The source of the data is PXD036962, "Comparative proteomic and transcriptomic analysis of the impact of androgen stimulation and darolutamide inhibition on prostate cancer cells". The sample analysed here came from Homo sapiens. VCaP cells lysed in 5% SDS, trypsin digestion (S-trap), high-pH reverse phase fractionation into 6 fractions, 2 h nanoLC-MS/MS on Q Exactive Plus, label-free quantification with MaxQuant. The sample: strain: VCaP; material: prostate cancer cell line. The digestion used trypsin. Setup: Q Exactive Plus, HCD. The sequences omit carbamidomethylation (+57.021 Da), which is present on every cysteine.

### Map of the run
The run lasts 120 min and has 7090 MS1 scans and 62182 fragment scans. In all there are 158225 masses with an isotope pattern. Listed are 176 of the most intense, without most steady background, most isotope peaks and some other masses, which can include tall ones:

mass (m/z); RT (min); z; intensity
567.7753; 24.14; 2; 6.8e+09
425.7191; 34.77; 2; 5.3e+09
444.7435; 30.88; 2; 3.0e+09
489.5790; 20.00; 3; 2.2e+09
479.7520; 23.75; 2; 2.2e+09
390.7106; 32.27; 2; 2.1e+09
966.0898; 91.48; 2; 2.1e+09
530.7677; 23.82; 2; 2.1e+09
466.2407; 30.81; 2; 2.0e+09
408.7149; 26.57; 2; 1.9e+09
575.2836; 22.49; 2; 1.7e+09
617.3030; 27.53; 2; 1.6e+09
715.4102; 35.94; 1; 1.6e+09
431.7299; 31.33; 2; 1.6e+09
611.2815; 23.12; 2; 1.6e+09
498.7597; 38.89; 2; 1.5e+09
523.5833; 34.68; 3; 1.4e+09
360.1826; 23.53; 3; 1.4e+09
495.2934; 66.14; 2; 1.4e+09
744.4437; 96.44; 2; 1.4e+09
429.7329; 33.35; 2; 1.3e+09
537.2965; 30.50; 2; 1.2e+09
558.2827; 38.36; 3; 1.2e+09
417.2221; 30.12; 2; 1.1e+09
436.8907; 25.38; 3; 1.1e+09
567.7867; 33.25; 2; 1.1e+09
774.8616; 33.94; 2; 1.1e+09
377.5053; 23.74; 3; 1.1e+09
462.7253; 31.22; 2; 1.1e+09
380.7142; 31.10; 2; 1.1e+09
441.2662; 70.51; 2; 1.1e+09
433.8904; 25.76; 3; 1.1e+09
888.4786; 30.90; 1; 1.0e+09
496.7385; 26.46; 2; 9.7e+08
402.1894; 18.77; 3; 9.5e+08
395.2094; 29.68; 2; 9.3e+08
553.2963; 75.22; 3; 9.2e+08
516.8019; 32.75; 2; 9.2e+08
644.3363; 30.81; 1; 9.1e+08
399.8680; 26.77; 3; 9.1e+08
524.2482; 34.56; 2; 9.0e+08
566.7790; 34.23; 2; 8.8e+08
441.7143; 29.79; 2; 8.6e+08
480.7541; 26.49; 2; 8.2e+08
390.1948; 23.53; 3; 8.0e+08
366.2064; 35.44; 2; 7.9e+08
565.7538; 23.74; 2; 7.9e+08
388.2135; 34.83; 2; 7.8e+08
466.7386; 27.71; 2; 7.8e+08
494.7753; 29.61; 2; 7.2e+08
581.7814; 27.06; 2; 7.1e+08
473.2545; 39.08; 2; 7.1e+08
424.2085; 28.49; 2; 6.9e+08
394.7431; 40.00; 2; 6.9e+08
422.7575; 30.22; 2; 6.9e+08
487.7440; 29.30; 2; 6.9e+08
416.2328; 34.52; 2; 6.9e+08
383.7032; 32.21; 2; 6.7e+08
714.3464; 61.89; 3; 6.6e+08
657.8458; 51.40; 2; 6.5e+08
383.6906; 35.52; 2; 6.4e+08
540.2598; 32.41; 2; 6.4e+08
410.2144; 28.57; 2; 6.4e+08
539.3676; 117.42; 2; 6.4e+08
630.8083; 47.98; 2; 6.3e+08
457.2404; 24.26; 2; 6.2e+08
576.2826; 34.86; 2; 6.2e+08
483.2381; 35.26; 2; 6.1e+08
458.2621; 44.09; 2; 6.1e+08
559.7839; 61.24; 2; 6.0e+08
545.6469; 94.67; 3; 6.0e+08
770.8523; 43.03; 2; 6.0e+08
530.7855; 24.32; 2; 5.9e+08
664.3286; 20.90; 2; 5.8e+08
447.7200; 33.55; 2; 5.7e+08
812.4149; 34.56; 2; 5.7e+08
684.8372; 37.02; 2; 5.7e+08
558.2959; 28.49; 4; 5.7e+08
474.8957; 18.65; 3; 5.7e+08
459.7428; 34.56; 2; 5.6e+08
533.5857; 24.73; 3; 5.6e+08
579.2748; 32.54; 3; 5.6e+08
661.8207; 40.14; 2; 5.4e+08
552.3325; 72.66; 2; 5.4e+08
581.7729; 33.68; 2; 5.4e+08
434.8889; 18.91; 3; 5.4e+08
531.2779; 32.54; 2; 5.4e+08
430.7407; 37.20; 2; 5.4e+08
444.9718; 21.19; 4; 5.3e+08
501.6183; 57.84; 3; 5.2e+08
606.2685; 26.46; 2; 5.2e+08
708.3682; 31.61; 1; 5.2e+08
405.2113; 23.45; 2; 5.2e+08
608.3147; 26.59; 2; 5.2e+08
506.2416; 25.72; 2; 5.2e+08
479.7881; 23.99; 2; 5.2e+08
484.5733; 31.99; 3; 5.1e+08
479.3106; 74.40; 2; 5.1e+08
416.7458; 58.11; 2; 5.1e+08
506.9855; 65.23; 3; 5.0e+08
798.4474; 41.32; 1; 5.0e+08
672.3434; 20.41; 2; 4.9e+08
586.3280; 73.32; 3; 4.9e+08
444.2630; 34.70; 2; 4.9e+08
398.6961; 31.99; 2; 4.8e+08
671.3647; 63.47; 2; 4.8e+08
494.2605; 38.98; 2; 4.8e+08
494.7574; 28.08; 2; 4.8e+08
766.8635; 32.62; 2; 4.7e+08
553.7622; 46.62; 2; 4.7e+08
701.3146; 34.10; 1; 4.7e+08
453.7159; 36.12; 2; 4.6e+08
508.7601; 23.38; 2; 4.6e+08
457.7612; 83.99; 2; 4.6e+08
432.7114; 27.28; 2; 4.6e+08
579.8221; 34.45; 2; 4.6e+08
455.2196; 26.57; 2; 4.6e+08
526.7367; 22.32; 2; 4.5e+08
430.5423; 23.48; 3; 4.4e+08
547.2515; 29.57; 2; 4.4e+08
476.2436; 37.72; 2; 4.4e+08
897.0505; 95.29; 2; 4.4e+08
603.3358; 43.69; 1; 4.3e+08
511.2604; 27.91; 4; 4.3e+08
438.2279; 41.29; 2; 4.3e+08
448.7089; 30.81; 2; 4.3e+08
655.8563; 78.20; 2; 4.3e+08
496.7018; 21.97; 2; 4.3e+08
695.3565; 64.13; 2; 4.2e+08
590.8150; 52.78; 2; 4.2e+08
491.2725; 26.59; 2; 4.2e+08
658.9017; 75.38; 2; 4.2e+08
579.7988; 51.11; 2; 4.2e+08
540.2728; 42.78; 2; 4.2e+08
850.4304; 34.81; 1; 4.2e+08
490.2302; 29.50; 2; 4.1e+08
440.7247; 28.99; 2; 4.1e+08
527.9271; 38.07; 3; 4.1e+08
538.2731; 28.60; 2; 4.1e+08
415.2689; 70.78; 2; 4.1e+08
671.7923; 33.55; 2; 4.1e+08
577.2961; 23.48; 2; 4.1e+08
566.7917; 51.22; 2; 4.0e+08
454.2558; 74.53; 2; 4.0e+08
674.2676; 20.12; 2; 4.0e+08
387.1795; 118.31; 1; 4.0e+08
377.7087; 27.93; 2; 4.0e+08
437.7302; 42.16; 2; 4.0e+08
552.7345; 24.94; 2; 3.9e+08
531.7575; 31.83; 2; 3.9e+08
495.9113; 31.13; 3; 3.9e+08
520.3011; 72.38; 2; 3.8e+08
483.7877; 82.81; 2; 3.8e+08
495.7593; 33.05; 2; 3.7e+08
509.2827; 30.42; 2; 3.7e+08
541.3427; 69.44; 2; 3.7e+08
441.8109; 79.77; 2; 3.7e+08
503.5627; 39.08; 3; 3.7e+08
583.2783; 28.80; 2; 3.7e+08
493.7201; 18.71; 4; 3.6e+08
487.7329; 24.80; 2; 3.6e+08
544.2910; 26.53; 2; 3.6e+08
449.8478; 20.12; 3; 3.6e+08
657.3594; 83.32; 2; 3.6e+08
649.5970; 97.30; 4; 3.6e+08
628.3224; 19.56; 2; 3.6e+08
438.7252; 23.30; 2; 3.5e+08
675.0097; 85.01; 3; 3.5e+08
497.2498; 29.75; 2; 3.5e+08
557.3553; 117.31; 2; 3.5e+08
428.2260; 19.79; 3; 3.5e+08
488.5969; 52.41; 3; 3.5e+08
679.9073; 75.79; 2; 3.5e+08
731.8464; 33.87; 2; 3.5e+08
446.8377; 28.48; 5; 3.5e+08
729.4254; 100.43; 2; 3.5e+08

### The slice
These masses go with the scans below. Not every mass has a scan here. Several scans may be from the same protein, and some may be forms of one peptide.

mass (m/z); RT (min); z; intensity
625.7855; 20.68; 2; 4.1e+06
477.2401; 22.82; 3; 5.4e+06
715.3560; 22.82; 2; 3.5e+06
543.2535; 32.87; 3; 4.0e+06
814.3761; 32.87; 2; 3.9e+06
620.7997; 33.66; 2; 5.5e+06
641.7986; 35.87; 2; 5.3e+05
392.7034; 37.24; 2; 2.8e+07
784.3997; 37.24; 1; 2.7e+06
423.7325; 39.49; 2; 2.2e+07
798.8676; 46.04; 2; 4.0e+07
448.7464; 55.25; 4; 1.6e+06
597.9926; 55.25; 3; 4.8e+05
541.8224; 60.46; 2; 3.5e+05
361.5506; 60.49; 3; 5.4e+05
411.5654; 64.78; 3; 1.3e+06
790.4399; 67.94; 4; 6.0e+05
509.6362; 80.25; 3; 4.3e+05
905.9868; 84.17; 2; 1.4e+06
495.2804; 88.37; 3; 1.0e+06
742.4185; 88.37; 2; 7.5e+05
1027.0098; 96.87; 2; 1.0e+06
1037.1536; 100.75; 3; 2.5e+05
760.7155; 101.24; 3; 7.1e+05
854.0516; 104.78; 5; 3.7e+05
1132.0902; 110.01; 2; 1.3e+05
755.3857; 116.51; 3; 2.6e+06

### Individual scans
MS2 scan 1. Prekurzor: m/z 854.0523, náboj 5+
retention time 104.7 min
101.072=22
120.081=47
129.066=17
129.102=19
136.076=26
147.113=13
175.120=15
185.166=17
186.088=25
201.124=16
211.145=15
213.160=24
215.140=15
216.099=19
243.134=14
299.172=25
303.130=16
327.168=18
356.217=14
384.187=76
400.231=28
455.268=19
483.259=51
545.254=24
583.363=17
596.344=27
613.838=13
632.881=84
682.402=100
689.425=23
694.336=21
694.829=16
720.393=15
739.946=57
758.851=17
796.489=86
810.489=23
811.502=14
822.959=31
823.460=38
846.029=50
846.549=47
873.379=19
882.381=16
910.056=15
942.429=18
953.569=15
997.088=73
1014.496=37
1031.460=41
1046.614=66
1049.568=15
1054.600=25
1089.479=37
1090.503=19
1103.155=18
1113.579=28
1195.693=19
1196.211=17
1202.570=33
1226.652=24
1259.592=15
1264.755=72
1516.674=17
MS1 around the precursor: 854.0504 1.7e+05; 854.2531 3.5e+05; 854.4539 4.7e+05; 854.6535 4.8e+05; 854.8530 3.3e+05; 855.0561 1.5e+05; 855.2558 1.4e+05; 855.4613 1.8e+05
Proposed peptide: TPELRDDDFLGGAECSLGQIVSSQVLTLPLMLKPGKPAGR [0.99]
From: Copine-1 (CPNE1, Q99829)
Peak labels: 175.120 is y(1), 400.231 is y(4), 682.402 is y(7), 810.489 is y(8), 1054.600 is y(10), 1264.755 is y(12), 632.881 is y(12)^2, 689.425 is y(13)^2, 739.946 is y(14)^2, 796.489 is y(15)^2, 846.029 is y(16)^2, 910.056 is y(17)^2, 953.569 is y(18)^2, 997.088 is y(19)^2, 1046.614 is y(20)^2, 1103.155 is y(21)^2, 1195.693 is y(23)^2, 299.172 is b(5)^2, 942.429 is b(8), 1089.479 is b(9), 545.254 is b(9)^2, 1202.570 is b(10), 1259.592 is b(11), 694.336 is b(13)^2, 1516.674 is b(14), 758.851 is b(14)^2, 882.381 is b(16)^2, 1031.460 is b(19)^2, 873.379 is b(16)-H2O^2, 129.066 is int GA, 185.166 is int IV-CO, 186.088 is int GQ, 201.124 is int SL, 211.145 is int LP, 213.160 is int IV, 215.140 is int LT, 216.099 is int SQ, 243.134 is int EL, 303.130 is int SSQ, 455.268 is int LPLM, 583.363 is int PLMLK, 101.072 is Q immonium, 120.081 is F immonium

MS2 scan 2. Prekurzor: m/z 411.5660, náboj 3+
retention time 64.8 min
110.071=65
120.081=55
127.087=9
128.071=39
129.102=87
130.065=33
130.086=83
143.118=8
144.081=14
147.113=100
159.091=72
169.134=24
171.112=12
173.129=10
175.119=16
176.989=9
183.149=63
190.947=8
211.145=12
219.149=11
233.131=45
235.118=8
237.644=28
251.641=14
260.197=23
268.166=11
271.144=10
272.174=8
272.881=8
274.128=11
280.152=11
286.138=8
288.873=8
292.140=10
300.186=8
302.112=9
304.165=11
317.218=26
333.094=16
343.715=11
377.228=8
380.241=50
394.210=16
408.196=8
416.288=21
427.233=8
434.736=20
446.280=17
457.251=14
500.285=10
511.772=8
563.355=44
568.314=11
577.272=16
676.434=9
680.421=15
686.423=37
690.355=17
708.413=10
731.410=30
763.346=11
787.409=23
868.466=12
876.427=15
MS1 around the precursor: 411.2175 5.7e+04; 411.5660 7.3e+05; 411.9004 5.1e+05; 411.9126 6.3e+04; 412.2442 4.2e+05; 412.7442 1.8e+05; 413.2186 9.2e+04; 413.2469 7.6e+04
Proposed peptide: PLGPHGLDWLK [0.99]
From: DNA-directed RNA polymerase, mitochondrial (POLRMT, O00411)
Peak labels: 147.113 is y(1), 260.197 is y(2), 446.280 is y(3), 731.410 is y(6), 868.466 is y(7), 434.736 is y(7)^2, 511.772 is y(9)^2, 568.314 is y(10)^2, 211.145 is b(2), 268.166 is b(3), 251.641 is b(5)^2, 280.152 is b(6)^2, 787.409 is b(8), 394.210 is b(8)^2, 129.102 is y(1)-H2O, 130.086 is y(1)-NH3, 271.144 is b(6)-H2O^2, 183.149 is a(2), 143.118 is int LG-CO, 171.112 is int LG, 235.118 is int PH, 286.138 is int GLD, 292.140 is int GPH, 302.112 is int DW, 110.071 is H immonium, 159.091 is W immonium

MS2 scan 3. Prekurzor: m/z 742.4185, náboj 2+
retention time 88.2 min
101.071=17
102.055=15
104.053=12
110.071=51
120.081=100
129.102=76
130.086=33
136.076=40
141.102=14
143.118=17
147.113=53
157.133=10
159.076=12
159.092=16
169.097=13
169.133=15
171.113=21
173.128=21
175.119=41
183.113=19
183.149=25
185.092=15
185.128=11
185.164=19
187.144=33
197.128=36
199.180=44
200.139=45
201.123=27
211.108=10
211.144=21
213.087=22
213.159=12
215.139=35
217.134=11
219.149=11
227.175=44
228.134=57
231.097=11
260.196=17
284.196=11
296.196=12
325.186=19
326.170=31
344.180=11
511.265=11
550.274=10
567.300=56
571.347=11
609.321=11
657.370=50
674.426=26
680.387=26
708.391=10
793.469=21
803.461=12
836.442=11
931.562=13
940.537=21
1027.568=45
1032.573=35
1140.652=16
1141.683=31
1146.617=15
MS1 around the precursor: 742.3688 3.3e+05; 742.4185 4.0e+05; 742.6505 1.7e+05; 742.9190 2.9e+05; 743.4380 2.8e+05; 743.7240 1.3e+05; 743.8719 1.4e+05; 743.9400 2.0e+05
Proposed peptide: ETLLSFLLPGHTR [0.99]
From: T-complex protein 11-like protein 1 (TCP11L1, Q9NUJ3)
Peak labels: 175.119 is y(1), 567.300 is y(5), 680.387 is y(6), 793.469 is y(7), 940.537 is y(8), 1027.568 is y(9), 1140.652 is y(10), 231.097 is b(2), 344.180 is b(3), 550.274 is y(5)-NH3, 213.087 is b(2)-H2O, 326.170 is b(3)-H2O, 102.055 is a(1), 110.071 is H immonium, 120.081 is F immonium

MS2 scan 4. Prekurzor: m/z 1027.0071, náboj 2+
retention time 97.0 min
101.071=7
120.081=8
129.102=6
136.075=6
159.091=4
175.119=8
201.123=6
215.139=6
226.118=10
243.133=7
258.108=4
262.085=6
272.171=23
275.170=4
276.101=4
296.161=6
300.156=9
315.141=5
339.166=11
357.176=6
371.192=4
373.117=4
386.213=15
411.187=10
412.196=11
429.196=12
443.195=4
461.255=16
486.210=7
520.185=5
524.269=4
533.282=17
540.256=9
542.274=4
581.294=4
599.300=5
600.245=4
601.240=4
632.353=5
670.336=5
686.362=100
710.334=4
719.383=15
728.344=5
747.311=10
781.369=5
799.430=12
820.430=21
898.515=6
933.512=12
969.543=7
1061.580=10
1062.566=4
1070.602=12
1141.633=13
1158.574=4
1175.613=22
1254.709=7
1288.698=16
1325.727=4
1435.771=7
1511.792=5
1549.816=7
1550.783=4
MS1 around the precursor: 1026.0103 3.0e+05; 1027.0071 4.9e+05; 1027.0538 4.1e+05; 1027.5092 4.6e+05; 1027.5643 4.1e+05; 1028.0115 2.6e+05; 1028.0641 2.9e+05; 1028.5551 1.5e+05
Proposed peptide: EVQM(+15.99)NFLNQLTSVFNPR [0.90]
From: E3 ubiquitin-protein ligase UBR4 (UBR4, Q5T4S7)
Peak labels: 175.119 is y(1), 272.171 is y(2), 386.213 is y(3), 533.282 is y(4), 632.353 is y(5), 719.383 is y(6), 820.430 is y(7), 933.512 is y(8), 1061.580 is y(9), 1175.613 is y(10), 1288.698 is y(11), 1435.771 is y(12), 1549.816 is y(13), 357.176 is b(3), 339.166 is b(3)-H2O, 600.245 is b(5)-H2O, 747.311 is b(6)-H2O, 201.123 is a(2), 101.071 is Q immonium, 120.081 is F immonium

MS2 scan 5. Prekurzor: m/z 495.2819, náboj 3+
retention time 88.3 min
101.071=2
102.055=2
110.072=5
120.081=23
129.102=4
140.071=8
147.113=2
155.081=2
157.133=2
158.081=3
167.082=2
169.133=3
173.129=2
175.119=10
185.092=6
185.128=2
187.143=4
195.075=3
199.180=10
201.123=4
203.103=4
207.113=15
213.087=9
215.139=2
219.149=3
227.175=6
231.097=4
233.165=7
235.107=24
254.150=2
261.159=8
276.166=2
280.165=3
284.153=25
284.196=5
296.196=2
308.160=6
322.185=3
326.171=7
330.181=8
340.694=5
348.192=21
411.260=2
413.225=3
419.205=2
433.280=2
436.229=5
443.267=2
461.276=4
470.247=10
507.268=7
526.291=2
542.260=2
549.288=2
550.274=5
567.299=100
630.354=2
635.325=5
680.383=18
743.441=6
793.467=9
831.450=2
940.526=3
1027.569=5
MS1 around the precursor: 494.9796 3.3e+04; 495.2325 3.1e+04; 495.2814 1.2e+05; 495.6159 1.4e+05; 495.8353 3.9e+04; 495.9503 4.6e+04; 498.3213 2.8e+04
The same neutral mass as scan 3, in a different charge state and at about the same time. The peaks in common include that scan's b(2), y(1), y(5), y(6), y(7), y(8) and y(9).
Proposed peptide: ETLLSFLLPGHTR [0.99]
From: T-complex protein 11-like protein 1 (TCP11L1, Q9NUJ3)
Peak labels: 175.119 is y(1), 276.166 is y(2), 413.225 is y(3), 470.247 is y(4), 567.299 is y(5), 284.153 is y(5)^2, 680.383 is y(6), 340.694 is y(6)^2, 793.467 is y(7), 940.526 is y(8), 1027.569 is y(9), 231.097 is b(2), 549.288 is y(5)-H2O, 550.274 is y(5)-NH3, 213.087 is b(2)-H2O, 326.171 is b(3)-H2O, 526.291 is b(5)-H2O, 102.055 is a(1), 203.103 is a(2), 155.081 is int PG, 173.129 is int LS-CO, 187.143 is int TL-CO, 199.180 is int LL-CO, 201.123 is int LS, 207.113 is int SF-CO, 215.139 is int TL, 227.175 is int LL, 233.165 is int FL-CO, 235.107 is int SF, 261.159 is int FL, 330.181 is int LSF-H2O, 348.192 is int LSF, 461.276 is int LLSF, 110.072 is H immonium, 120.081 is F immonium

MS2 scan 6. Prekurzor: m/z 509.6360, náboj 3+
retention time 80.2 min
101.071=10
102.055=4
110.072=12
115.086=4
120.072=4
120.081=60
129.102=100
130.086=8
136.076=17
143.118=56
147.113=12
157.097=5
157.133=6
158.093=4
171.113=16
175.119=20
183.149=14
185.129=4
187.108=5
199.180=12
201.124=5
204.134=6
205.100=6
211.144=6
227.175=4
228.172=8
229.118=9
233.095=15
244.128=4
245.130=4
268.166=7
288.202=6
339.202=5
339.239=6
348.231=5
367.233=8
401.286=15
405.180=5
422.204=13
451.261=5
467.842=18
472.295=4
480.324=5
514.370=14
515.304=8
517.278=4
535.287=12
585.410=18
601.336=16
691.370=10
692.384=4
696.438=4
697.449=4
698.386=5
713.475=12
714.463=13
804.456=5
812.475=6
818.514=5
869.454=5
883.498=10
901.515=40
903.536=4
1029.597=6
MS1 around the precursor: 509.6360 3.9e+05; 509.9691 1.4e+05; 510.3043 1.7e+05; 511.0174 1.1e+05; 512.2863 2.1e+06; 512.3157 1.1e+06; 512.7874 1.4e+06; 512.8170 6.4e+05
Proposed peptide: GLIDVKPLGVIW(+31.99)GK [0.90]
From: Ubiquitin-like domain-containing CTD phosphatase 1 (UBLCP1, Q8WVY7)
Peak labels: 147.113 is y(1), 204.134 is y(2), 422.204 is y(3), 535.287 is y(4), 691.370 is y(6), 804.456 is y(7), 901.515 is y(8), 451.261 is y(8)^2, 515.304 is y(9)^2, 171.113 is b(2), 129.102 is y(1)-H2O, 130.086 is y(1)-NH3, 187.108 is y(2)-NH3, 405.180 is y(3)-NH3, 517.278 is y(4)-H2O, 818.514 is b(8)-H2O, 143.118 is a(2), 268.166 is int PLG, 339.239 is int KPL, 367.233 is int PLGV, 698.386 is int PLGVIW(+31.99)

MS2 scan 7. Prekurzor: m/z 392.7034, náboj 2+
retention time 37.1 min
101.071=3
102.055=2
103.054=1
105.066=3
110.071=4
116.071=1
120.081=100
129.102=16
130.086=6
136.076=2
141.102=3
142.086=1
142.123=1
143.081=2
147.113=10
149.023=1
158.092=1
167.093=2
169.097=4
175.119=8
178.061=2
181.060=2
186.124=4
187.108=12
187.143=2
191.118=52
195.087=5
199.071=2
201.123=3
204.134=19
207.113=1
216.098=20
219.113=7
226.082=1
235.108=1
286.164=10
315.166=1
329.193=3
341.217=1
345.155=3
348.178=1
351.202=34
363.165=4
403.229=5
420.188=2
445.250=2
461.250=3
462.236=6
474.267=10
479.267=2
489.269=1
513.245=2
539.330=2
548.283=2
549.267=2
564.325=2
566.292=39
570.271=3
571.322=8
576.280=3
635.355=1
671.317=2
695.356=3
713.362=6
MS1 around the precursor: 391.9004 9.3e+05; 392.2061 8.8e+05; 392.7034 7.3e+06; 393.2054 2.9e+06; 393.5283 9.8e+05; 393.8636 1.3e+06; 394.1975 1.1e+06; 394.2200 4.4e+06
Proposed peptide: AFSQFGK [0.99]
From: Heterogeneous nuclear ribonucleoprotein Q (SYNCRIP, O60506)
Peak labels: 147.113 is y(1), 204.134 is y(2), 351.202 is y(3), 566.292 is y(5), 713.362 is y(6), 219.113 is b(2), 129.102 is y(1)-H2O, 130.086 is y(1)-NH3, 186.124 is y(2)-H2O, 187.108 is y(2)-NH3, 461.250 is y(4)-H2O, 462.236 is y(4)-NH3, 548.283 is y(5)-H2O, 549.267 is y(5)-NH3, 695.356 is y(6)-H2O, 348.178 is y(6)-H2O^2, 191.118 is a(2), 207.113 is int FS-CO, 216.098 is int SQ, 235.108 is int FS, 345.155 is int FSQ-H2O, 363.165 is int FSQ, 420.188 is int SQFG, 101.071 is Q immonium, 120.081 is F immonium

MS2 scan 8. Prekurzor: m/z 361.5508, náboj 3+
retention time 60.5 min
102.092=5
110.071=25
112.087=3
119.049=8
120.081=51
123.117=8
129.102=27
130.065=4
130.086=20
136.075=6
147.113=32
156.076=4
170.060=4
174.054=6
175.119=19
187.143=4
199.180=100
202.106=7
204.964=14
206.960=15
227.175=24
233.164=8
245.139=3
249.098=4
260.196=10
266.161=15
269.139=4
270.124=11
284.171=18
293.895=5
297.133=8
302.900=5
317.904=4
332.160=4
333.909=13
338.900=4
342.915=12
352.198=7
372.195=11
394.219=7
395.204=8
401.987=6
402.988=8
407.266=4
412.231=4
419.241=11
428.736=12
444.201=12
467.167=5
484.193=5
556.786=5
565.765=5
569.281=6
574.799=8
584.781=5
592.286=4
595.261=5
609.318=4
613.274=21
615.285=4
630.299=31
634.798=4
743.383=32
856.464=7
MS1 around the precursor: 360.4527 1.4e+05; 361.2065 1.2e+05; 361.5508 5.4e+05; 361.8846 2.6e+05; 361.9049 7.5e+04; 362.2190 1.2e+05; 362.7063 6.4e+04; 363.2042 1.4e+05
Proposed peptide: LLLIW(+31.99)QHK [0.90]
From: E3 ubiquitin-protein ligase UBR4 (UBR4, Q5T4S7)
Peak labels: 147.113 is y(1), 284.171 is y(2), 412.231 is y(3), 630.299 is y(4), 743.383 is y(5), 372.195 is y(5)^2, 856.464 is y(6), 428.736 is y(6)^2, 227.175 is b(2), 129.102 is y(1)-H2O, 130.086 is y(1)-NH3, 266.161 is y(2)-H2O, 394.219 is y(3)-H2O, 395.204 is y(3)-NH3, 613.274 is y(4)-NH3, 199.180 is a(2), 332.160 is int IW(+31.99), 484.193 is int W(+31.99)QH, 110.071 is H immonium

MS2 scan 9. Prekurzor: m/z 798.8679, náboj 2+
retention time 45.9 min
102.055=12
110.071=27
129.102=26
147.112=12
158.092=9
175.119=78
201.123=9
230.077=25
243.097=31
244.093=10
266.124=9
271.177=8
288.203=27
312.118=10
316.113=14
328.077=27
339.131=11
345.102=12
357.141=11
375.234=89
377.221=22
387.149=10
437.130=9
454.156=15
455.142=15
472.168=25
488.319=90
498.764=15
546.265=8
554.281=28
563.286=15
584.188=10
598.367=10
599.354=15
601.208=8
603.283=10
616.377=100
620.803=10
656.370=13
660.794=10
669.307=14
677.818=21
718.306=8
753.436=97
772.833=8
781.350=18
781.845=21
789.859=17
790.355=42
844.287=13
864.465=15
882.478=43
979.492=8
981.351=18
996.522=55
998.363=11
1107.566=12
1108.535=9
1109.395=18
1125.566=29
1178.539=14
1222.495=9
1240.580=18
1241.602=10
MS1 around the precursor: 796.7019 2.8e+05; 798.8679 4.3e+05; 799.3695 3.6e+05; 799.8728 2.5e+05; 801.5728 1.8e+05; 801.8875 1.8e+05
Proposed peptide: (+27.99)-VDNDENEHQLSLR [0.90]
From: Nucleophosmin (NPM1, P06748)
Peak labels: 175.119 is y(1), 288.203 is y(2), 375.234 is y(3), 488.319 is y(4), 616.377 is y(5), 753.436 is y(6), 377.221 is y(6)^2, 882.478 is y(7), 996.522 is y(8), 498.764 is y(8)^2, 1125.566 is y(9), 563.286 is y(9)^2, 1240.580 is y(10), 620.803 is y(10)^2, 677.818 is y(11)^2, 243.097 is b(2), 357.141 is b(3), 472.168 is b(4), 601.208 is b(5), 844.287 is b(7), 981.351 is b(8), 1222.495 is b(10), 158.092 is y(1)-NH3, 271.177 is y(2)-NH3, 598.367 is y(5)-H2O, 599.354 is y(5)-NH3, 864.465 is y(7)-H2O, 979.492 is y(8)-NH3, 1108.535 is y(9)-NH3, 554.281 is y(9)-H2O^2, 669.307 is y(11)-NH3^2, 339.131 is b(3)-H2O, 454.156 is b(4)-H2O, 455.142 is b(4)-NH3, 584.188 is b(5)-NH3, 789.859 is prec-H2O^2, 790.355 is prec-NH3^2, 201.123 is int LS, 230.077 is int DN, 244.093 is int EN, 266.124 is int HQ, 345.102 is int DND, 102.055 is E immonium, 110.071 is H immonium

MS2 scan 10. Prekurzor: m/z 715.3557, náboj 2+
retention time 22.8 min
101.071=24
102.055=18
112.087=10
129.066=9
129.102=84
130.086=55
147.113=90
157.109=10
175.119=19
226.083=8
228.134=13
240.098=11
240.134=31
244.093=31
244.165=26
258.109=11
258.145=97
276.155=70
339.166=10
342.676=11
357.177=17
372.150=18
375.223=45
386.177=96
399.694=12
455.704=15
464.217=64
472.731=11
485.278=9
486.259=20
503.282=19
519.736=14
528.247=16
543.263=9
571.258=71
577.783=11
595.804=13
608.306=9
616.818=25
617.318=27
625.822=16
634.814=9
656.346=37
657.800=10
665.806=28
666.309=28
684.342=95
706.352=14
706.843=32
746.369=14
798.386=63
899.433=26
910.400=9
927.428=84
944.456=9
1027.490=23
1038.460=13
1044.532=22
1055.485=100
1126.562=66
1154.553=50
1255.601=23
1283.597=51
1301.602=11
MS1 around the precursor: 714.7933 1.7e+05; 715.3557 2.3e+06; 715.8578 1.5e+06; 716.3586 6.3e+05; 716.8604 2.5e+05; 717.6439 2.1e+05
Proposed peptide: RGGDGQINEQVEK [0.99]
From: Peroxisomal membrane protein PEX14 (PEX14, O75381)
Peak labels: 147.113 is y(1), 276.155 is y(2), 375.223 is y(3), 503.282 is y(4), 746.369 is y(6), 1044.532 is y(9), 386.177 is b(4), 571.258 is b(6), 684.342 is b(7), 342.676 is b(7)^2, 798.386 is b(8), 399.694 is b(8)^2, 927.428 is b(9), 464.217 is b(9)^2, 1055.485 is b(10), 528.247 is b(10)^2, 1154.553 is b(11), 577.783 is b(11)^2, 1283.597 is b(12), 129.102 is y(1)-H2O, 130.086 is y(1)-NH3, 258.145 is y(2)-H2O, 486.259 is y(4)-NH3, 1255.601 is y(12)-H2O, 910.400 is b(9)-NH3, 455.704 is b(9)-NH3^2, 1038.460 is b(10)-NH3, 519.736 is b(10)-NH3^2, 543.263 is a(6), 656.346 is a(7), 899.433 is a(9), 1027.490 is a(10), 1126.562 is a(11), 706.352 is prec-H2O^2, 706.843 is prec-NH3^2, 226.083 is int NE-H2O, 228.134 is int IN, 240.098 is int EQ-H2O, 244.093 is int NE, 258.109 is int EQ, 339.166 is int INE-H2O, 357.177 is int INE, 372.150 is int NEQ, 101.071 is Q immonium, 102.055 is E immonium, 112.087 is R-NH3 immonium

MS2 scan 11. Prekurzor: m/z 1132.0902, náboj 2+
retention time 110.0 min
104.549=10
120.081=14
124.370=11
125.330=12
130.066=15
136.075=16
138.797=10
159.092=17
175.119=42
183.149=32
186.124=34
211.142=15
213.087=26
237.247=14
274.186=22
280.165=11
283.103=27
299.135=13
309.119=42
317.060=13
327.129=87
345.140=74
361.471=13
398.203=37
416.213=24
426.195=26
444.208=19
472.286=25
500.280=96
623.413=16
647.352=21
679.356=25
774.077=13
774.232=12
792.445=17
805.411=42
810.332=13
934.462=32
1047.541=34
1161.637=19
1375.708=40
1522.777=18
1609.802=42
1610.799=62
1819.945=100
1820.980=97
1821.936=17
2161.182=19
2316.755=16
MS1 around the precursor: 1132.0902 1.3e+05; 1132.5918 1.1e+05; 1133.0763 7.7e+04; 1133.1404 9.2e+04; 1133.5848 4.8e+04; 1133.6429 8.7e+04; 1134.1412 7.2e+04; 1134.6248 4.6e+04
Proposed peptide: ETNVPISFSQLLESAFPEVR [0.99]
From: tRNA (32-2'-O)-methyltransferase regulator THADA (THADA, Q6YHU6)
Peak labels: 175.119 is y(1), 274.186 is y(2), 500.280 is y(4), 647.352 is y(5), 805.411 is y(7), 934.462 is y(8), 1047.541 is y(9), 1375.708 is y(12), 1522.777 is y(13), 1609.802 is y(14), 1819.945 is y(16), 345.140 is b(3), 444.208 is b(4), 679.356 is y(12)-H2O^2, 213.087 is b(2)-H2O, 327.129 is b(3)-H2O, 426.195 is b(4)-H2O, 416.213 is a(4), 183.149 is int PI-CO, 211.142 is int PI, 120.081 is F immonium, 1610.799 is y(14)+i

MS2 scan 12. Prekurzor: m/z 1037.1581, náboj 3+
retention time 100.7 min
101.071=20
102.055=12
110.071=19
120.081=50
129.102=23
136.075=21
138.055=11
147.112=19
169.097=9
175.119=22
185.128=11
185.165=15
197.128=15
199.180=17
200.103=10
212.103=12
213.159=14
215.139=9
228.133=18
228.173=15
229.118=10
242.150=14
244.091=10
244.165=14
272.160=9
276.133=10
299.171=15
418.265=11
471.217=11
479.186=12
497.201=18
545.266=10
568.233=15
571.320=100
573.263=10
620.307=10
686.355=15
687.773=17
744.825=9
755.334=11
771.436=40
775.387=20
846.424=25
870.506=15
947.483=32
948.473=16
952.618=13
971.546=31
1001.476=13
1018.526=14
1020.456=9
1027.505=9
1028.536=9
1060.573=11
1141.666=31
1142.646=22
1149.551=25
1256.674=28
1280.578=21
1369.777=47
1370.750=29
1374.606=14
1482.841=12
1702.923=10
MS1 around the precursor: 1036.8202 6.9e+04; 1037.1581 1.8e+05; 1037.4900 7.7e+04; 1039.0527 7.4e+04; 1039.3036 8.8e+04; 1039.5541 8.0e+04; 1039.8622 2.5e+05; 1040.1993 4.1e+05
Proposed peptide: KAM(+15.99)EEFFSDSGELVQIMMATANENLSAK isolated at M+2 [0.85]
From: E3 ubiquitin-protein ligase UBR4 (UBR4, Q5T4S7)
Peak labels: 147.112 is y(1), 418.265 is y(4), 775.387 is y(7), 846.424 is y(8), 947.483 is y(9), 1018.526 is y(10), 1149.551 is y(11), 1280.578 is y(12), 687.773 is b(12)^2, 129.102 is y(1)-H2O, 1001.476 is y(10)-NH3, 272.160 is int LSA, 471.217 is int NENL, 497.201 is int FFSD, 101.071 is Q immonium, 102.055 is E immonium, 120.081 is F immonium

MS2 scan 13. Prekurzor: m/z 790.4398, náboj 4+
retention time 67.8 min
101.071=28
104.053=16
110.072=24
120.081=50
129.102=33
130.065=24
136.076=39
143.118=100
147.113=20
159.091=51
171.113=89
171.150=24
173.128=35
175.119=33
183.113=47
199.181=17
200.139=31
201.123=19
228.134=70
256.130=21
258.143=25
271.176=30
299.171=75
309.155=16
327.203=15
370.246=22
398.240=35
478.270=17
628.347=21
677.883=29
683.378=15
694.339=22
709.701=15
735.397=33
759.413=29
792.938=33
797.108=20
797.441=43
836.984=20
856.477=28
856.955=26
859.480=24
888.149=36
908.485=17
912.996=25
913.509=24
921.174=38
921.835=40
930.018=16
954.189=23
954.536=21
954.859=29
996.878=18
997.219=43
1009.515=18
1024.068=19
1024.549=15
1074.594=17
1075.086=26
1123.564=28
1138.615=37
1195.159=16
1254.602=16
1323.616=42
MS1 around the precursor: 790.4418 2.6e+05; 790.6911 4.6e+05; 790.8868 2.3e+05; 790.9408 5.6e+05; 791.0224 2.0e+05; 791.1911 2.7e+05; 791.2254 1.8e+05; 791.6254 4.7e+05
Proposed peptide: VAGAVVSSVLGATSTGEGPGEVTIRPLRPPQR [0.90]
From: Ral guanine nucleotide dissociation stimulator-like 2 (RGL2, O15211)
Peak labels: 175.119 is y(1), 836.984 is y(15)^2, 930.018 is y(17)^2, 1024.068 is y(19)^2, 1074.594 is y(20)^2, 1138.615 is y(22)^2, 759.413 is y(22)^3, 1195.159 is y(23)^2, 797.108 is y(23)^3, 921.174 is y(27)^3, 954.189 is y(28)^3, 996.878 is y(30)^3, 171.113 is b(2), 228.134 is b(3), 299.171 is b(4), 398.240 is b(5), 888.149 is b(28)^3, 143.118 is a(2), 200.139 is a(3), 271.176 is a(4), 370.246 is a(5), 327.203 is int GAVV, 101.071 is Q immonium, 797.441 is y(23)^3+i, 997.219 is y(30)^3+i, 1075.086 is y(20)^2+i

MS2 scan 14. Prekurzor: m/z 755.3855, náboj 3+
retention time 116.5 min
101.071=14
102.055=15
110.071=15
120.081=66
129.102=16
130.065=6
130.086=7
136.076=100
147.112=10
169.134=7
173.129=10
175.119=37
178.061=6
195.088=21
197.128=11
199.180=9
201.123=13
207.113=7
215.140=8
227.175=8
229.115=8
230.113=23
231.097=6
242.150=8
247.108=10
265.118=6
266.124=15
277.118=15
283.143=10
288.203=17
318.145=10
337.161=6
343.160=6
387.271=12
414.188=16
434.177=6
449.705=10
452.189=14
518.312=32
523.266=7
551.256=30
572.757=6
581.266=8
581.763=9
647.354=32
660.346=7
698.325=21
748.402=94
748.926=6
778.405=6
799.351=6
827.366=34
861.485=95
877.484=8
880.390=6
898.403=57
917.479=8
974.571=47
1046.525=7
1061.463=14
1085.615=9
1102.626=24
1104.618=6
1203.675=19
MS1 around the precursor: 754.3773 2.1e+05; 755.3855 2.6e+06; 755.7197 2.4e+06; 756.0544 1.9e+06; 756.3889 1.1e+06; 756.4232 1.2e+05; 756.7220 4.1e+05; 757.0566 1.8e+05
Proposed peptide: GHAADVFEAYTQLLTEMVLR [0.99]
From: E3 ubiquitin-protein ligase UBR4 (UBR4, Q5T4S7)
Peak labels: 175.119 is y(1), 288.203 is y(2), 387.271 is y(3), 518.312 is y(4), 647.354 is y(5), 748.402 is y(6), 861.485 is y(7), 974.571 is y(8), 1102.626 is y(9), 1203.675 is y(10), 195.088 is b(2), 266.124 is b(3), 337.161 is b(4), 452.189 is b(5), 551.256 is b(6), 698.325 is b(7), 827.366 is b(8), 414.188 is b(8)^2, 898.403 is b(9), 449.705 is b(9)^2, 1061.463 is b(10), 581.763 is b(11)^2, 434.177 is b(5)-H2O, 880.390 is b(9)-H2O, 572.757 is b(11)-H2O^2, 197.128 is int LT-H2O, 199.180 is int LL-CO, 215.140 is int LT, 227.175 is int LL, 230.113 is int TQ, 231.097 is int TE, 242.150 is int QL, 247.108 is int YT-H2O, 265.118 is int YT, 277.118 is int FE, 101.071 is Q immonium, 102.055 is E immonium, 110.071 is H immonium, 120.081 is F immonium, 136.076 is Y immonium

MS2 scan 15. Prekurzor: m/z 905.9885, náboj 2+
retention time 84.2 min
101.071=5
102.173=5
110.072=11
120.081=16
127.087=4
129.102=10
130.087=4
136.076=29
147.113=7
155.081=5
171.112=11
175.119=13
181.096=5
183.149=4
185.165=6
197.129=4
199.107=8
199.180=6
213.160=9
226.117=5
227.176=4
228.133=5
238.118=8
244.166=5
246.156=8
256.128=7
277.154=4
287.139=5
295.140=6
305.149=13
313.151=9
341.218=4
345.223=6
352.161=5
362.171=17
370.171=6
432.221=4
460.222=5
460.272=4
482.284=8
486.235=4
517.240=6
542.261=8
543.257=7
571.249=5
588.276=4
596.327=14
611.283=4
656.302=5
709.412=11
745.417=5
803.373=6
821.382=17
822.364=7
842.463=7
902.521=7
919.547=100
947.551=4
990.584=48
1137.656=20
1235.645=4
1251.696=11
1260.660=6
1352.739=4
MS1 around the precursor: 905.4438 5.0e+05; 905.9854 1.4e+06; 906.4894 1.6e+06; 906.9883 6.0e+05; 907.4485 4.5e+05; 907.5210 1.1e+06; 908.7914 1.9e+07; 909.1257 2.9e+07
Proposed peptide: (+27.99)-LYGPTNFAPIINHVAR [0.85]
From: Copine-1 (CPNE1, Q99829)
Peak labels: 175.119 is y(1), 246.156 is y(2), 345.223 is y(3), 482.284 is y(4), 596.327 is y(5), 709.412 is y(6), 919.547 is y(8), 460.272 is y(8)^2, 990.584 is y(9), 1137.656 is y(10), 1251.696 is y(11), 1352.739 is y(12), 305.149 is b(2), 362.171 is b(3), 821.382 is b(7), 902.521 is y(8)-NH3, 287.139 is b(2)-H2O, 542.261 is b(5)-H2O, 656.302 is b(6)-H2O, 803.373 is b(7)-H2O, 277.154 is a(2), 127.087 is int GP-CO, 155.081 is int GP, 171.112 is int VA, 181.096 is int PT-H2O, 199.107 is int PT, 199.180 is int II-CO, 227.176 is int II, 228.133 is int IN, 238.118 is int GPT-H2O, 256.128 is int GPT, 295.140 is int PTN-H2O, 313.151 is int PTN, 341.218 is int IIN, 370.171 is int GPTN, 460.222 is int PTNF, 110.072 is H immonium, 120.081 is F immonium, 136.076 is Y immonium

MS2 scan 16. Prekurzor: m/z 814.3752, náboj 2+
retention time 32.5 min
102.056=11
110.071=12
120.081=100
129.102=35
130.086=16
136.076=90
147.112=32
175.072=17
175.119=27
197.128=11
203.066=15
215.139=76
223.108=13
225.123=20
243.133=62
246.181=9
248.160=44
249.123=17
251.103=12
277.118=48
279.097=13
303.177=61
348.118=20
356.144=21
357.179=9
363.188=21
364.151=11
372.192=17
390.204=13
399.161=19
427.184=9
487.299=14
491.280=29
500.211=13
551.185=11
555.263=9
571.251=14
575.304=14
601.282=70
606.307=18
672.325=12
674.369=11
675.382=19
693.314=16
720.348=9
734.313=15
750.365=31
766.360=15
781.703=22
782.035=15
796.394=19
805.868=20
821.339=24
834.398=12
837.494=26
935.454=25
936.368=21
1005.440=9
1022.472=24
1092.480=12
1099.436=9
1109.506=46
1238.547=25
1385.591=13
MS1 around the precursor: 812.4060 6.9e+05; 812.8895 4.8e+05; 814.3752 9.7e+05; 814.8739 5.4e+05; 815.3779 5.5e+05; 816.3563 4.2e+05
Proposed peptide: ELFESSTNNN(+0.98)KDTK [0.95]
From: Unconventional myosin-VI (MYO6, Q9UM54)
Peak labels: 147.112 is y(1), 248.160 is y(2), 363.188 is y(3), 491.280 is y(4), 606.307 is y(5), 720.348 is y(6), 834.398 is y(7), 935.454 is y(8), 1022.472 is y(9), 1109.506 is y(10), 555.263 is y(10)^2, 1238.547 is y(11), 1385.591 is y(12), 243.133 is b(2), 390.204 is b(3), 693.314 is b(6), 129.102 is y(1)-H2O, 130.086 is y(1)-NH3, 1005.440 is y(9)-NH3, 1092.480 is y(10)-NH3, 225.123 is b(2)-H2O, 372.192 is b(3)-H2O, 102.056 is a(1), 215.139 is a(2), 805.868 is prec-NH3^2, 175.072 is int SS, 249.123 is int FE-CO, 277.118 is int FE, 364.151 is int FES, 120.081 is F immonium

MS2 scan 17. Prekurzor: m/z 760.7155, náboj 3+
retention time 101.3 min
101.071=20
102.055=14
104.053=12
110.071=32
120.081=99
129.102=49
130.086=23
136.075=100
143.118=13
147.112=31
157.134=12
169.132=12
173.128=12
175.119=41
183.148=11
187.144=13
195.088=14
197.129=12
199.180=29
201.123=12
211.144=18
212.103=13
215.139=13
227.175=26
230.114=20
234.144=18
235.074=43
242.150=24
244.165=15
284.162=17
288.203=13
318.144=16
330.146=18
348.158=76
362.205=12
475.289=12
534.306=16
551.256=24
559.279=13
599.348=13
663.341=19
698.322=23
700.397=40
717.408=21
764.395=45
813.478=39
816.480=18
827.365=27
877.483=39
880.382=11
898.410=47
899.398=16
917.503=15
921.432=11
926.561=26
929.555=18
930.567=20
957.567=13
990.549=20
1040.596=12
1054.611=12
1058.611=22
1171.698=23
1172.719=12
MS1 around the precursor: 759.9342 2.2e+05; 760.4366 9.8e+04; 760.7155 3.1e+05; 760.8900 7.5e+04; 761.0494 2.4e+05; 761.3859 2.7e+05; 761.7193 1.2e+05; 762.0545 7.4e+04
Against scan 14, this peptide measures about 15.99 Da heavier. Shared peaks include scan 14's b(2), b(6), b(7), b(8), b(9), y(1) and y(2). Shifted by that mass: scan 14's y(4) to 534.306, y(5) to 663.341, y(6) to 764.395, y(7) to 877.483, y(8) to 990.549.
Proposed peptide: GHAADVFEAYTQLLTEM(+15.99)VLR [0.99]
From: E3 ubiquitin-protein ligase UBR4 (UBR4, Q5T4S7)
Peak labels: 175.119 is y(1), 288.203 is y(2), 534.306 is y(4), 663.341 is y(5), 764.395 is y(6), 877.483 is y(7), 990.549 is y(8), 195.088 is b(2), 551.256 is b(6), 698.322 is b(7), 827.365 is b(8), 898.410 is b(9), 599.348 is y(5)-CH4SO, 700.397 is y(6)-CH4SO, 813.478 is y(7)-CH4SO, 926.561 is y(8)-CH4SO, 880.382 is b(9)-H2O, 101.071 is Q immonium, 102.055 is E immonium, 104.053 is M immonium, 110.071 is H immonium, 120.081 is F immonium, 136.075 is Y immonium
Apparently also in the isolation window: M(+15.99)SLLQLVEILQSK, charge 2, m/z 759.43; its peaks: 147.112 is y(1), 234.144 is y(2), 235.074 is b(2), 348.158 is b(3), 362.205 is y(3), 475.289 is y(4), 717.408 is y(6), 816.480 is y(7)

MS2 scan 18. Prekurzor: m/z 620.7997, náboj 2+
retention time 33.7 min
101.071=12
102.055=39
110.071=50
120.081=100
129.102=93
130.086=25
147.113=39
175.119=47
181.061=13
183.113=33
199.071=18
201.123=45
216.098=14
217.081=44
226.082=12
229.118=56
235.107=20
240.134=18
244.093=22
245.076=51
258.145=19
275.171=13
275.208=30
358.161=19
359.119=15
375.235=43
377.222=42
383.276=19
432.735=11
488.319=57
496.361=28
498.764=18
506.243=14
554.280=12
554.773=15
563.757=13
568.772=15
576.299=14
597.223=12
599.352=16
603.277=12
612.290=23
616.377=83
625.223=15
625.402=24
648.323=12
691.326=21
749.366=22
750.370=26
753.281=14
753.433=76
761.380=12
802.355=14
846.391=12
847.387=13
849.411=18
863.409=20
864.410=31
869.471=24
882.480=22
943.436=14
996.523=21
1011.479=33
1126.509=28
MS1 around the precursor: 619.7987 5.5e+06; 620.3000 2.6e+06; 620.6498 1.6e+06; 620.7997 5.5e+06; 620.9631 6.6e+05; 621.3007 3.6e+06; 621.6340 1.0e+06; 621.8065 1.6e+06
Relative to scan 9, the neutral mass is about 356.14 Da lighter. The peaks in common include scan 9's y(3), y(4), y(5), y(6), y(6)^2, y(7), y(8) and y(8)^2. Moved by the same mass: scan 9's b(5) to 245.076 (b(2) here), b(8) to 625.223 (b(5) here).
Proposed peptide: DENEHQLSLR [0.99]
From: Nucleophosmin (NPM1, P06748)
Peak labels: 175.119 is y(1), 375.235 is y(3), 488.319 is y(4), 616.377 is y(5), 753.433 is y(6), 377.222 is y(6)^2, 882.480 is y(7), 996.523 is y(8), 498.764 is y(8)^2, 245.076 is b(2), 359.119 is b(3), 625.223 is b(5), 753.281 is b(6), 599.352 is y(5)-NH3, 432.735 is y(7)-H2O^2, 554.280 is y(9)-H2O^2, 554.773 is y(9)-NH3^2, 217.081 is a(2), 597.223 is a(5), 612.290 is prec-NH3^2, 101.071 is Q immonium, 102.055 is E immonium, 110.071 is H immonium

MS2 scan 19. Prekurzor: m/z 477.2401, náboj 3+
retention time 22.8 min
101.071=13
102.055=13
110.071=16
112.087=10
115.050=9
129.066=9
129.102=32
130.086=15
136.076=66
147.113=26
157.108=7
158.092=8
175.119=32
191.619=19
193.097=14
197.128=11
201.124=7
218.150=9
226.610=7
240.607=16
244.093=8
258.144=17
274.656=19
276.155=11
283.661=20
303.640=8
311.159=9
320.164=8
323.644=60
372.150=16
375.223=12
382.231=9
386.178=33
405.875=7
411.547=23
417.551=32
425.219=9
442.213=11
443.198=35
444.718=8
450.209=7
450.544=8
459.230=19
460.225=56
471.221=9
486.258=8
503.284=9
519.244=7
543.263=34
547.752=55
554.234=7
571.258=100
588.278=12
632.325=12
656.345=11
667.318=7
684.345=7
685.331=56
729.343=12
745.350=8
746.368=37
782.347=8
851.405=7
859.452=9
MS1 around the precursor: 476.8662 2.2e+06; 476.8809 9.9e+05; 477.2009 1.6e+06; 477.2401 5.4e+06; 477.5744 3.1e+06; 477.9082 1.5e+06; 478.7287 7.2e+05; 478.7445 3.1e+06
The same neutral mass as scan 10, in a different charge state and at about the same time. The peaks in common include scan 10's b(4), b(6), b(7), y(1), y(2), y(3), y(4) and y(6).
Proposed peptide: RGGDGQINEQVEK [0.99]
From: Peroxisomal membrane protein PEX14 (PEX14, O75381)
Peak labels: 147.113 is y(1), 276.155 is y(2), 375.223 is y(3), 503.284 is y(4), 632.325 is y(5), 746.368 is y(6), 859.452 is y(7), 386.178 is b(4), 443.198 is b(5), 571.258 is b(6), 684.345 is b(7), 129.102 is y(1)-H2O, 130.086 is y(1)-NH3, 258.144 is y(2)-H2O, 486.258 is y(4)-NH3, 729.343 is y(6)-NH3, 554.234 is b(6)-NH3, 667.318 is b(7)-NH3, 519.244 is b(10)-H2O^2, 543.263 is a(6), 656.345 is a(7), 372.150 is int NEQ, 471.221 is int NEQV, 101.071 is Q immonium, 102.055 is E immonium, 112.087 is R-NH3 immonium

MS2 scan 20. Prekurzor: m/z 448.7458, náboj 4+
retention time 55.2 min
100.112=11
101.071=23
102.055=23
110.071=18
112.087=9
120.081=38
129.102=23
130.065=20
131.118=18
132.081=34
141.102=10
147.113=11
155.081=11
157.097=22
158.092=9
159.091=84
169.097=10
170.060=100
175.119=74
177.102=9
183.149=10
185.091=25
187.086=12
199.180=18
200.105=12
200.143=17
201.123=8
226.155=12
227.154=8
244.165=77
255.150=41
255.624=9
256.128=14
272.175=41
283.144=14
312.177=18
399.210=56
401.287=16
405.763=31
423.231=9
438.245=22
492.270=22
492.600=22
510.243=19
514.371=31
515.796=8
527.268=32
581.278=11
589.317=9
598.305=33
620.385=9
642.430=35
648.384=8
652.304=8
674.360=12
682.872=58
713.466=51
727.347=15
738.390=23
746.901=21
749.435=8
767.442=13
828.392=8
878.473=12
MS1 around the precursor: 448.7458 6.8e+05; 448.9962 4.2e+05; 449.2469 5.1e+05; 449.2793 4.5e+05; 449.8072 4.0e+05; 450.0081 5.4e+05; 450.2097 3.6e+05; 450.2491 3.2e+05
Proposed peptide: WLQGLRPLTEAQSHR [0.99]
From: Ral guanine nucleotide dissociation stimulator-like 2 (RGL2, O15211)
Peak labels: 175.119 is y(1), 312.177 is y(2), 399.210 is y(3), 527.268 is y(4), 598.305 is y(5), 727.347 is y(6), 828.392 is y(7), 682.872 is y(12)^2, 746.901 is y(13)^2, 158.092 is y(1)-NH3, 510.243 is y(4)-NH3, 255.624 is y(4)-NH3^2, 581.278 is y(5)-NH3, 674.360 is y(12)-NH3^2, 738.390 is y(13)-NH3^2, 589.317 is b(10)-NH3^2, 272.175 is a(2), 101.071 is Q immonium, 102.055 is E immonium, 110.071 is H immonium, 112.087 is R-NH3 immonium, 159.091 is W immonium

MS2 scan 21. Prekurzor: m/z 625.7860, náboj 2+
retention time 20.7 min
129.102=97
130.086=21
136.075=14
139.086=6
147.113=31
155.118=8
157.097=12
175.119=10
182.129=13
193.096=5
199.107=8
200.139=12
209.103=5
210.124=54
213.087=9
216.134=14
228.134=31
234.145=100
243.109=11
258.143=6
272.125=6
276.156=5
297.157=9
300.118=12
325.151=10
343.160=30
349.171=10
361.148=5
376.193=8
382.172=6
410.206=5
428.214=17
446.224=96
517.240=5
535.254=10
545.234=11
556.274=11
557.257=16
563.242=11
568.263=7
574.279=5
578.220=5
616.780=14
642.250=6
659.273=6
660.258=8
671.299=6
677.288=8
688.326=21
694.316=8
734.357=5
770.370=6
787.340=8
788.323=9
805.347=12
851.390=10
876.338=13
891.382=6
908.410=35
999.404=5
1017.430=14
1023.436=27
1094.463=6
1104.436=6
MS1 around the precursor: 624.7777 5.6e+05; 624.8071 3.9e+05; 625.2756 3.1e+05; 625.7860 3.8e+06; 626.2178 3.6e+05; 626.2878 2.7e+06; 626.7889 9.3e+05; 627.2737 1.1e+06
Proposed peptide: (+27.99)-KADGYNQPDSK [0.90]
From: Heterogeneous nuclear ribonucleoprotein Q (SYNCRIP, O60506) (or a close relative)
Peak labels: 147.113 is y(1), 234.145 is y(2), 349.171 is y(3), 446.224 is y(4), 574.279 is y(5), 688.326 is y(6), 851.390 is y(7), 908.410 is y(8), 1023.436 is y(9), 157.097 is b(1), 228.134 is b(2), 343.160 is b(3), 563.242 is b(5), 677.288 is b(6), 805.347 is b(7), 1017.430 is b(9), 130.086 is y(1)-NH3, 216.134 is y(2)-H2O, 428.214 is y(4)-H2O, 556.274 is y(5)-H2O, 557.257 is y(5)-NH3, 671.299 is y(6)-NH3, 891.382 is y(8)-NH3, 210.124 is b(2)-H2O, 325.151 is b(3)-H2O, 382.172 is b(4)-H2O, 545.234 is b(5)-H2O, 659.273 is b(6)-H2O, 660.258 is b(6)-NH3, 787.340 is b(7)-H2O, 788.323 is b(7)-NH3, 129.102 is a(1), 200.139 is a(2), 535.254 is a(5), 616.780 is prec-H2O^2, 213.087 is int PD, 243.109 is int NQ, 300.118 is int PDS, 136.075 is Y immonium

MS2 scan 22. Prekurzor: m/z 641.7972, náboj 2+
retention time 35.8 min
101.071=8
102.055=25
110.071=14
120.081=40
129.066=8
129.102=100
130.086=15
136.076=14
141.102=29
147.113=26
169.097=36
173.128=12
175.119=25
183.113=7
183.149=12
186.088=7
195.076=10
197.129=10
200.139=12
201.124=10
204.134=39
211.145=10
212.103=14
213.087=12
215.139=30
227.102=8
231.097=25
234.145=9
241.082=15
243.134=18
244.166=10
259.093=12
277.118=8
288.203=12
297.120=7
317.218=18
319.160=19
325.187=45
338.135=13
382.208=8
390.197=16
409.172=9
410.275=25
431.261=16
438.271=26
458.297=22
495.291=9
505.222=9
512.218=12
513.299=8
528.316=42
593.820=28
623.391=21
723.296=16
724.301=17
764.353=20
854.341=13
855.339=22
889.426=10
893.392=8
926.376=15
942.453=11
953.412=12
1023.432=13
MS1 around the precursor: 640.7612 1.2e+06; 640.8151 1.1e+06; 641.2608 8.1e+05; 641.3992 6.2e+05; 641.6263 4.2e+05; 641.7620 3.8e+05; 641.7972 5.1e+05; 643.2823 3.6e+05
Compared with scan 16, the neutral mass is about 345.16 Da lighter. Shared peaks include scan 16's b(2), b(3) and y(1). Moved by the same mass: scan 16's y(10) to 764.353 (y(7) here), y(11) to 893.392 (y(8) here).
Proposed peptide: ELFESSTNNNK [0.90]
From: Unconventional myosin-VI (MYO6, Q9UM54)
Peak labels: 147.113 is y(1), 764.353 is y(7), 893.392 is y(8), 243.134 is b(2), 390.197 is b(3), 129.102 is y(1)-H2O, 130.086 is y(1)-NH3, 1023.432 is y(9)-NH3, 512.218 is y(9)-NH3^2, 102.055 is a(1), 215.139 is a(2), 120.081 is F immonium

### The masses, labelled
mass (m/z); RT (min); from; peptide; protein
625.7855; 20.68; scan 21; (+27.99)-KADGYNQPDSK; SYNCRIP (or a close relative)
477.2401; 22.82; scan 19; RGGDGQINEQVEK; PEX14
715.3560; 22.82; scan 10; RGGDGQINEQVEK; PEX14
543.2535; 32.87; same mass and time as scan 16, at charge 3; ELFESSTNNN(+0.98)KDTK; MYO6
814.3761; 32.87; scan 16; ELFESSTNNN(+0.98)KDTK; MYO6
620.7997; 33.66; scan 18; DENEHQLSLR; NPM1
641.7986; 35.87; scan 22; ELFESSTNNNK; MYO6
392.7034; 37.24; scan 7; AFSQFGK; SYNCRIP
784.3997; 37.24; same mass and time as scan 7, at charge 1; AFSQFGK; SYNCRIP
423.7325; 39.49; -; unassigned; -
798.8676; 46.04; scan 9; (+27.99)-VDNDENEHQLSLR; NPM1
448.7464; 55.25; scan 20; WLQGLRPLTEAQSHR; RGL2
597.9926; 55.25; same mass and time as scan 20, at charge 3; WLQGLRPLTEAQSHR; RGL2
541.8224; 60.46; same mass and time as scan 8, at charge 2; LLLIW(+31.99)QHK; UBR4
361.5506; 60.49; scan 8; LLLIW(+31.99)QHK; UBR4
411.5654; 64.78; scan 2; PLGPHGLDWLK; POLRMT
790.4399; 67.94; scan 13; VAGAVVSSVLGATSTGEGPGEVTIRPLRPPQR; RGL2
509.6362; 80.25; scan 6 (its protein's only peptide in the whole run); GLIDVKPLGVIW(+31.99)GK; UBLCP1 (rests on one peptide)
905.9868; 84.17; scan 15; (+27.99)-LYGPTNFAPIINHVAR; CPNE1
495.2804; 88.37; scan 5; ETLLSFLLPGHTR; TCP11L1
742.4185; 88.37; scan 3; ETLLSFLLPGHTR; TCP11L1
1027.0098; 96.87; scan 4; EVQM(+15.99)NFLNQLTSVFNPR; UBR4
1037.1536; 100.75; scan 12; KAM(+15.99)EEFFSDSGELVQIMMATANENLSAK isolated at M+2; UBR4
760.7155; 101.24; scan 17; GHAADVFEAYTQLLTEM(+15.99)VLR; UBR4
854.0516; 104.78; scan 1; TPELRDDDFLGGAECSLGQIVSSQVLTLPLMLKPGKPAGR; CPNE1
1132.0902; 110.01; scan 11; ETNVPISFSQLLESAFPEVR; THADA
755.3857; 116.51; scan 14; GHAADVFEAYTQLLTEMVLR; UBR4

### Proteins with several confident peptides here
- Scans 1 and 15: 2 peptides of Copine-1 (CPNE1, Q99829). These scans cover residues 85-124 and 385-400 of its 537 residues.
- Scans 4, 8, 12, 14 and 17: 4 peptides of E3 ubiquitin-protein ligase UBR4 (UBR4, Q5T4S7). These scans cover residues 188-204, 760-767, 1395-1422 and 3147-3166 of its 5183 residues.
- Scans 7 and 21: 2 peptides of Heterogeneous nuclear ribonucleoprotein Q (SYNCRIP, O60506). These scans cover residues 357-363 and 566-576 of its 623 residues. 1 of the peptides could also come from a close relative.
- Scans 9 and 18: 2 peptides of Nucleophosmin (NPM1, P06748). These scans cover residues 33-45 of its 294 residues.
- Scans 13 and 20: 2 peptides of Ral guanine nucleotide dissociation stimulator-like 2 (RGL2, O15211). These scans cover residues 297-328 and 491-505 of its 777 residues.
- Scans 16 and 22: 2 peptides of Unconventional myosin-VI (MYO6, Q9UM54). These scans cover residues 619-632 of its 1294 residues.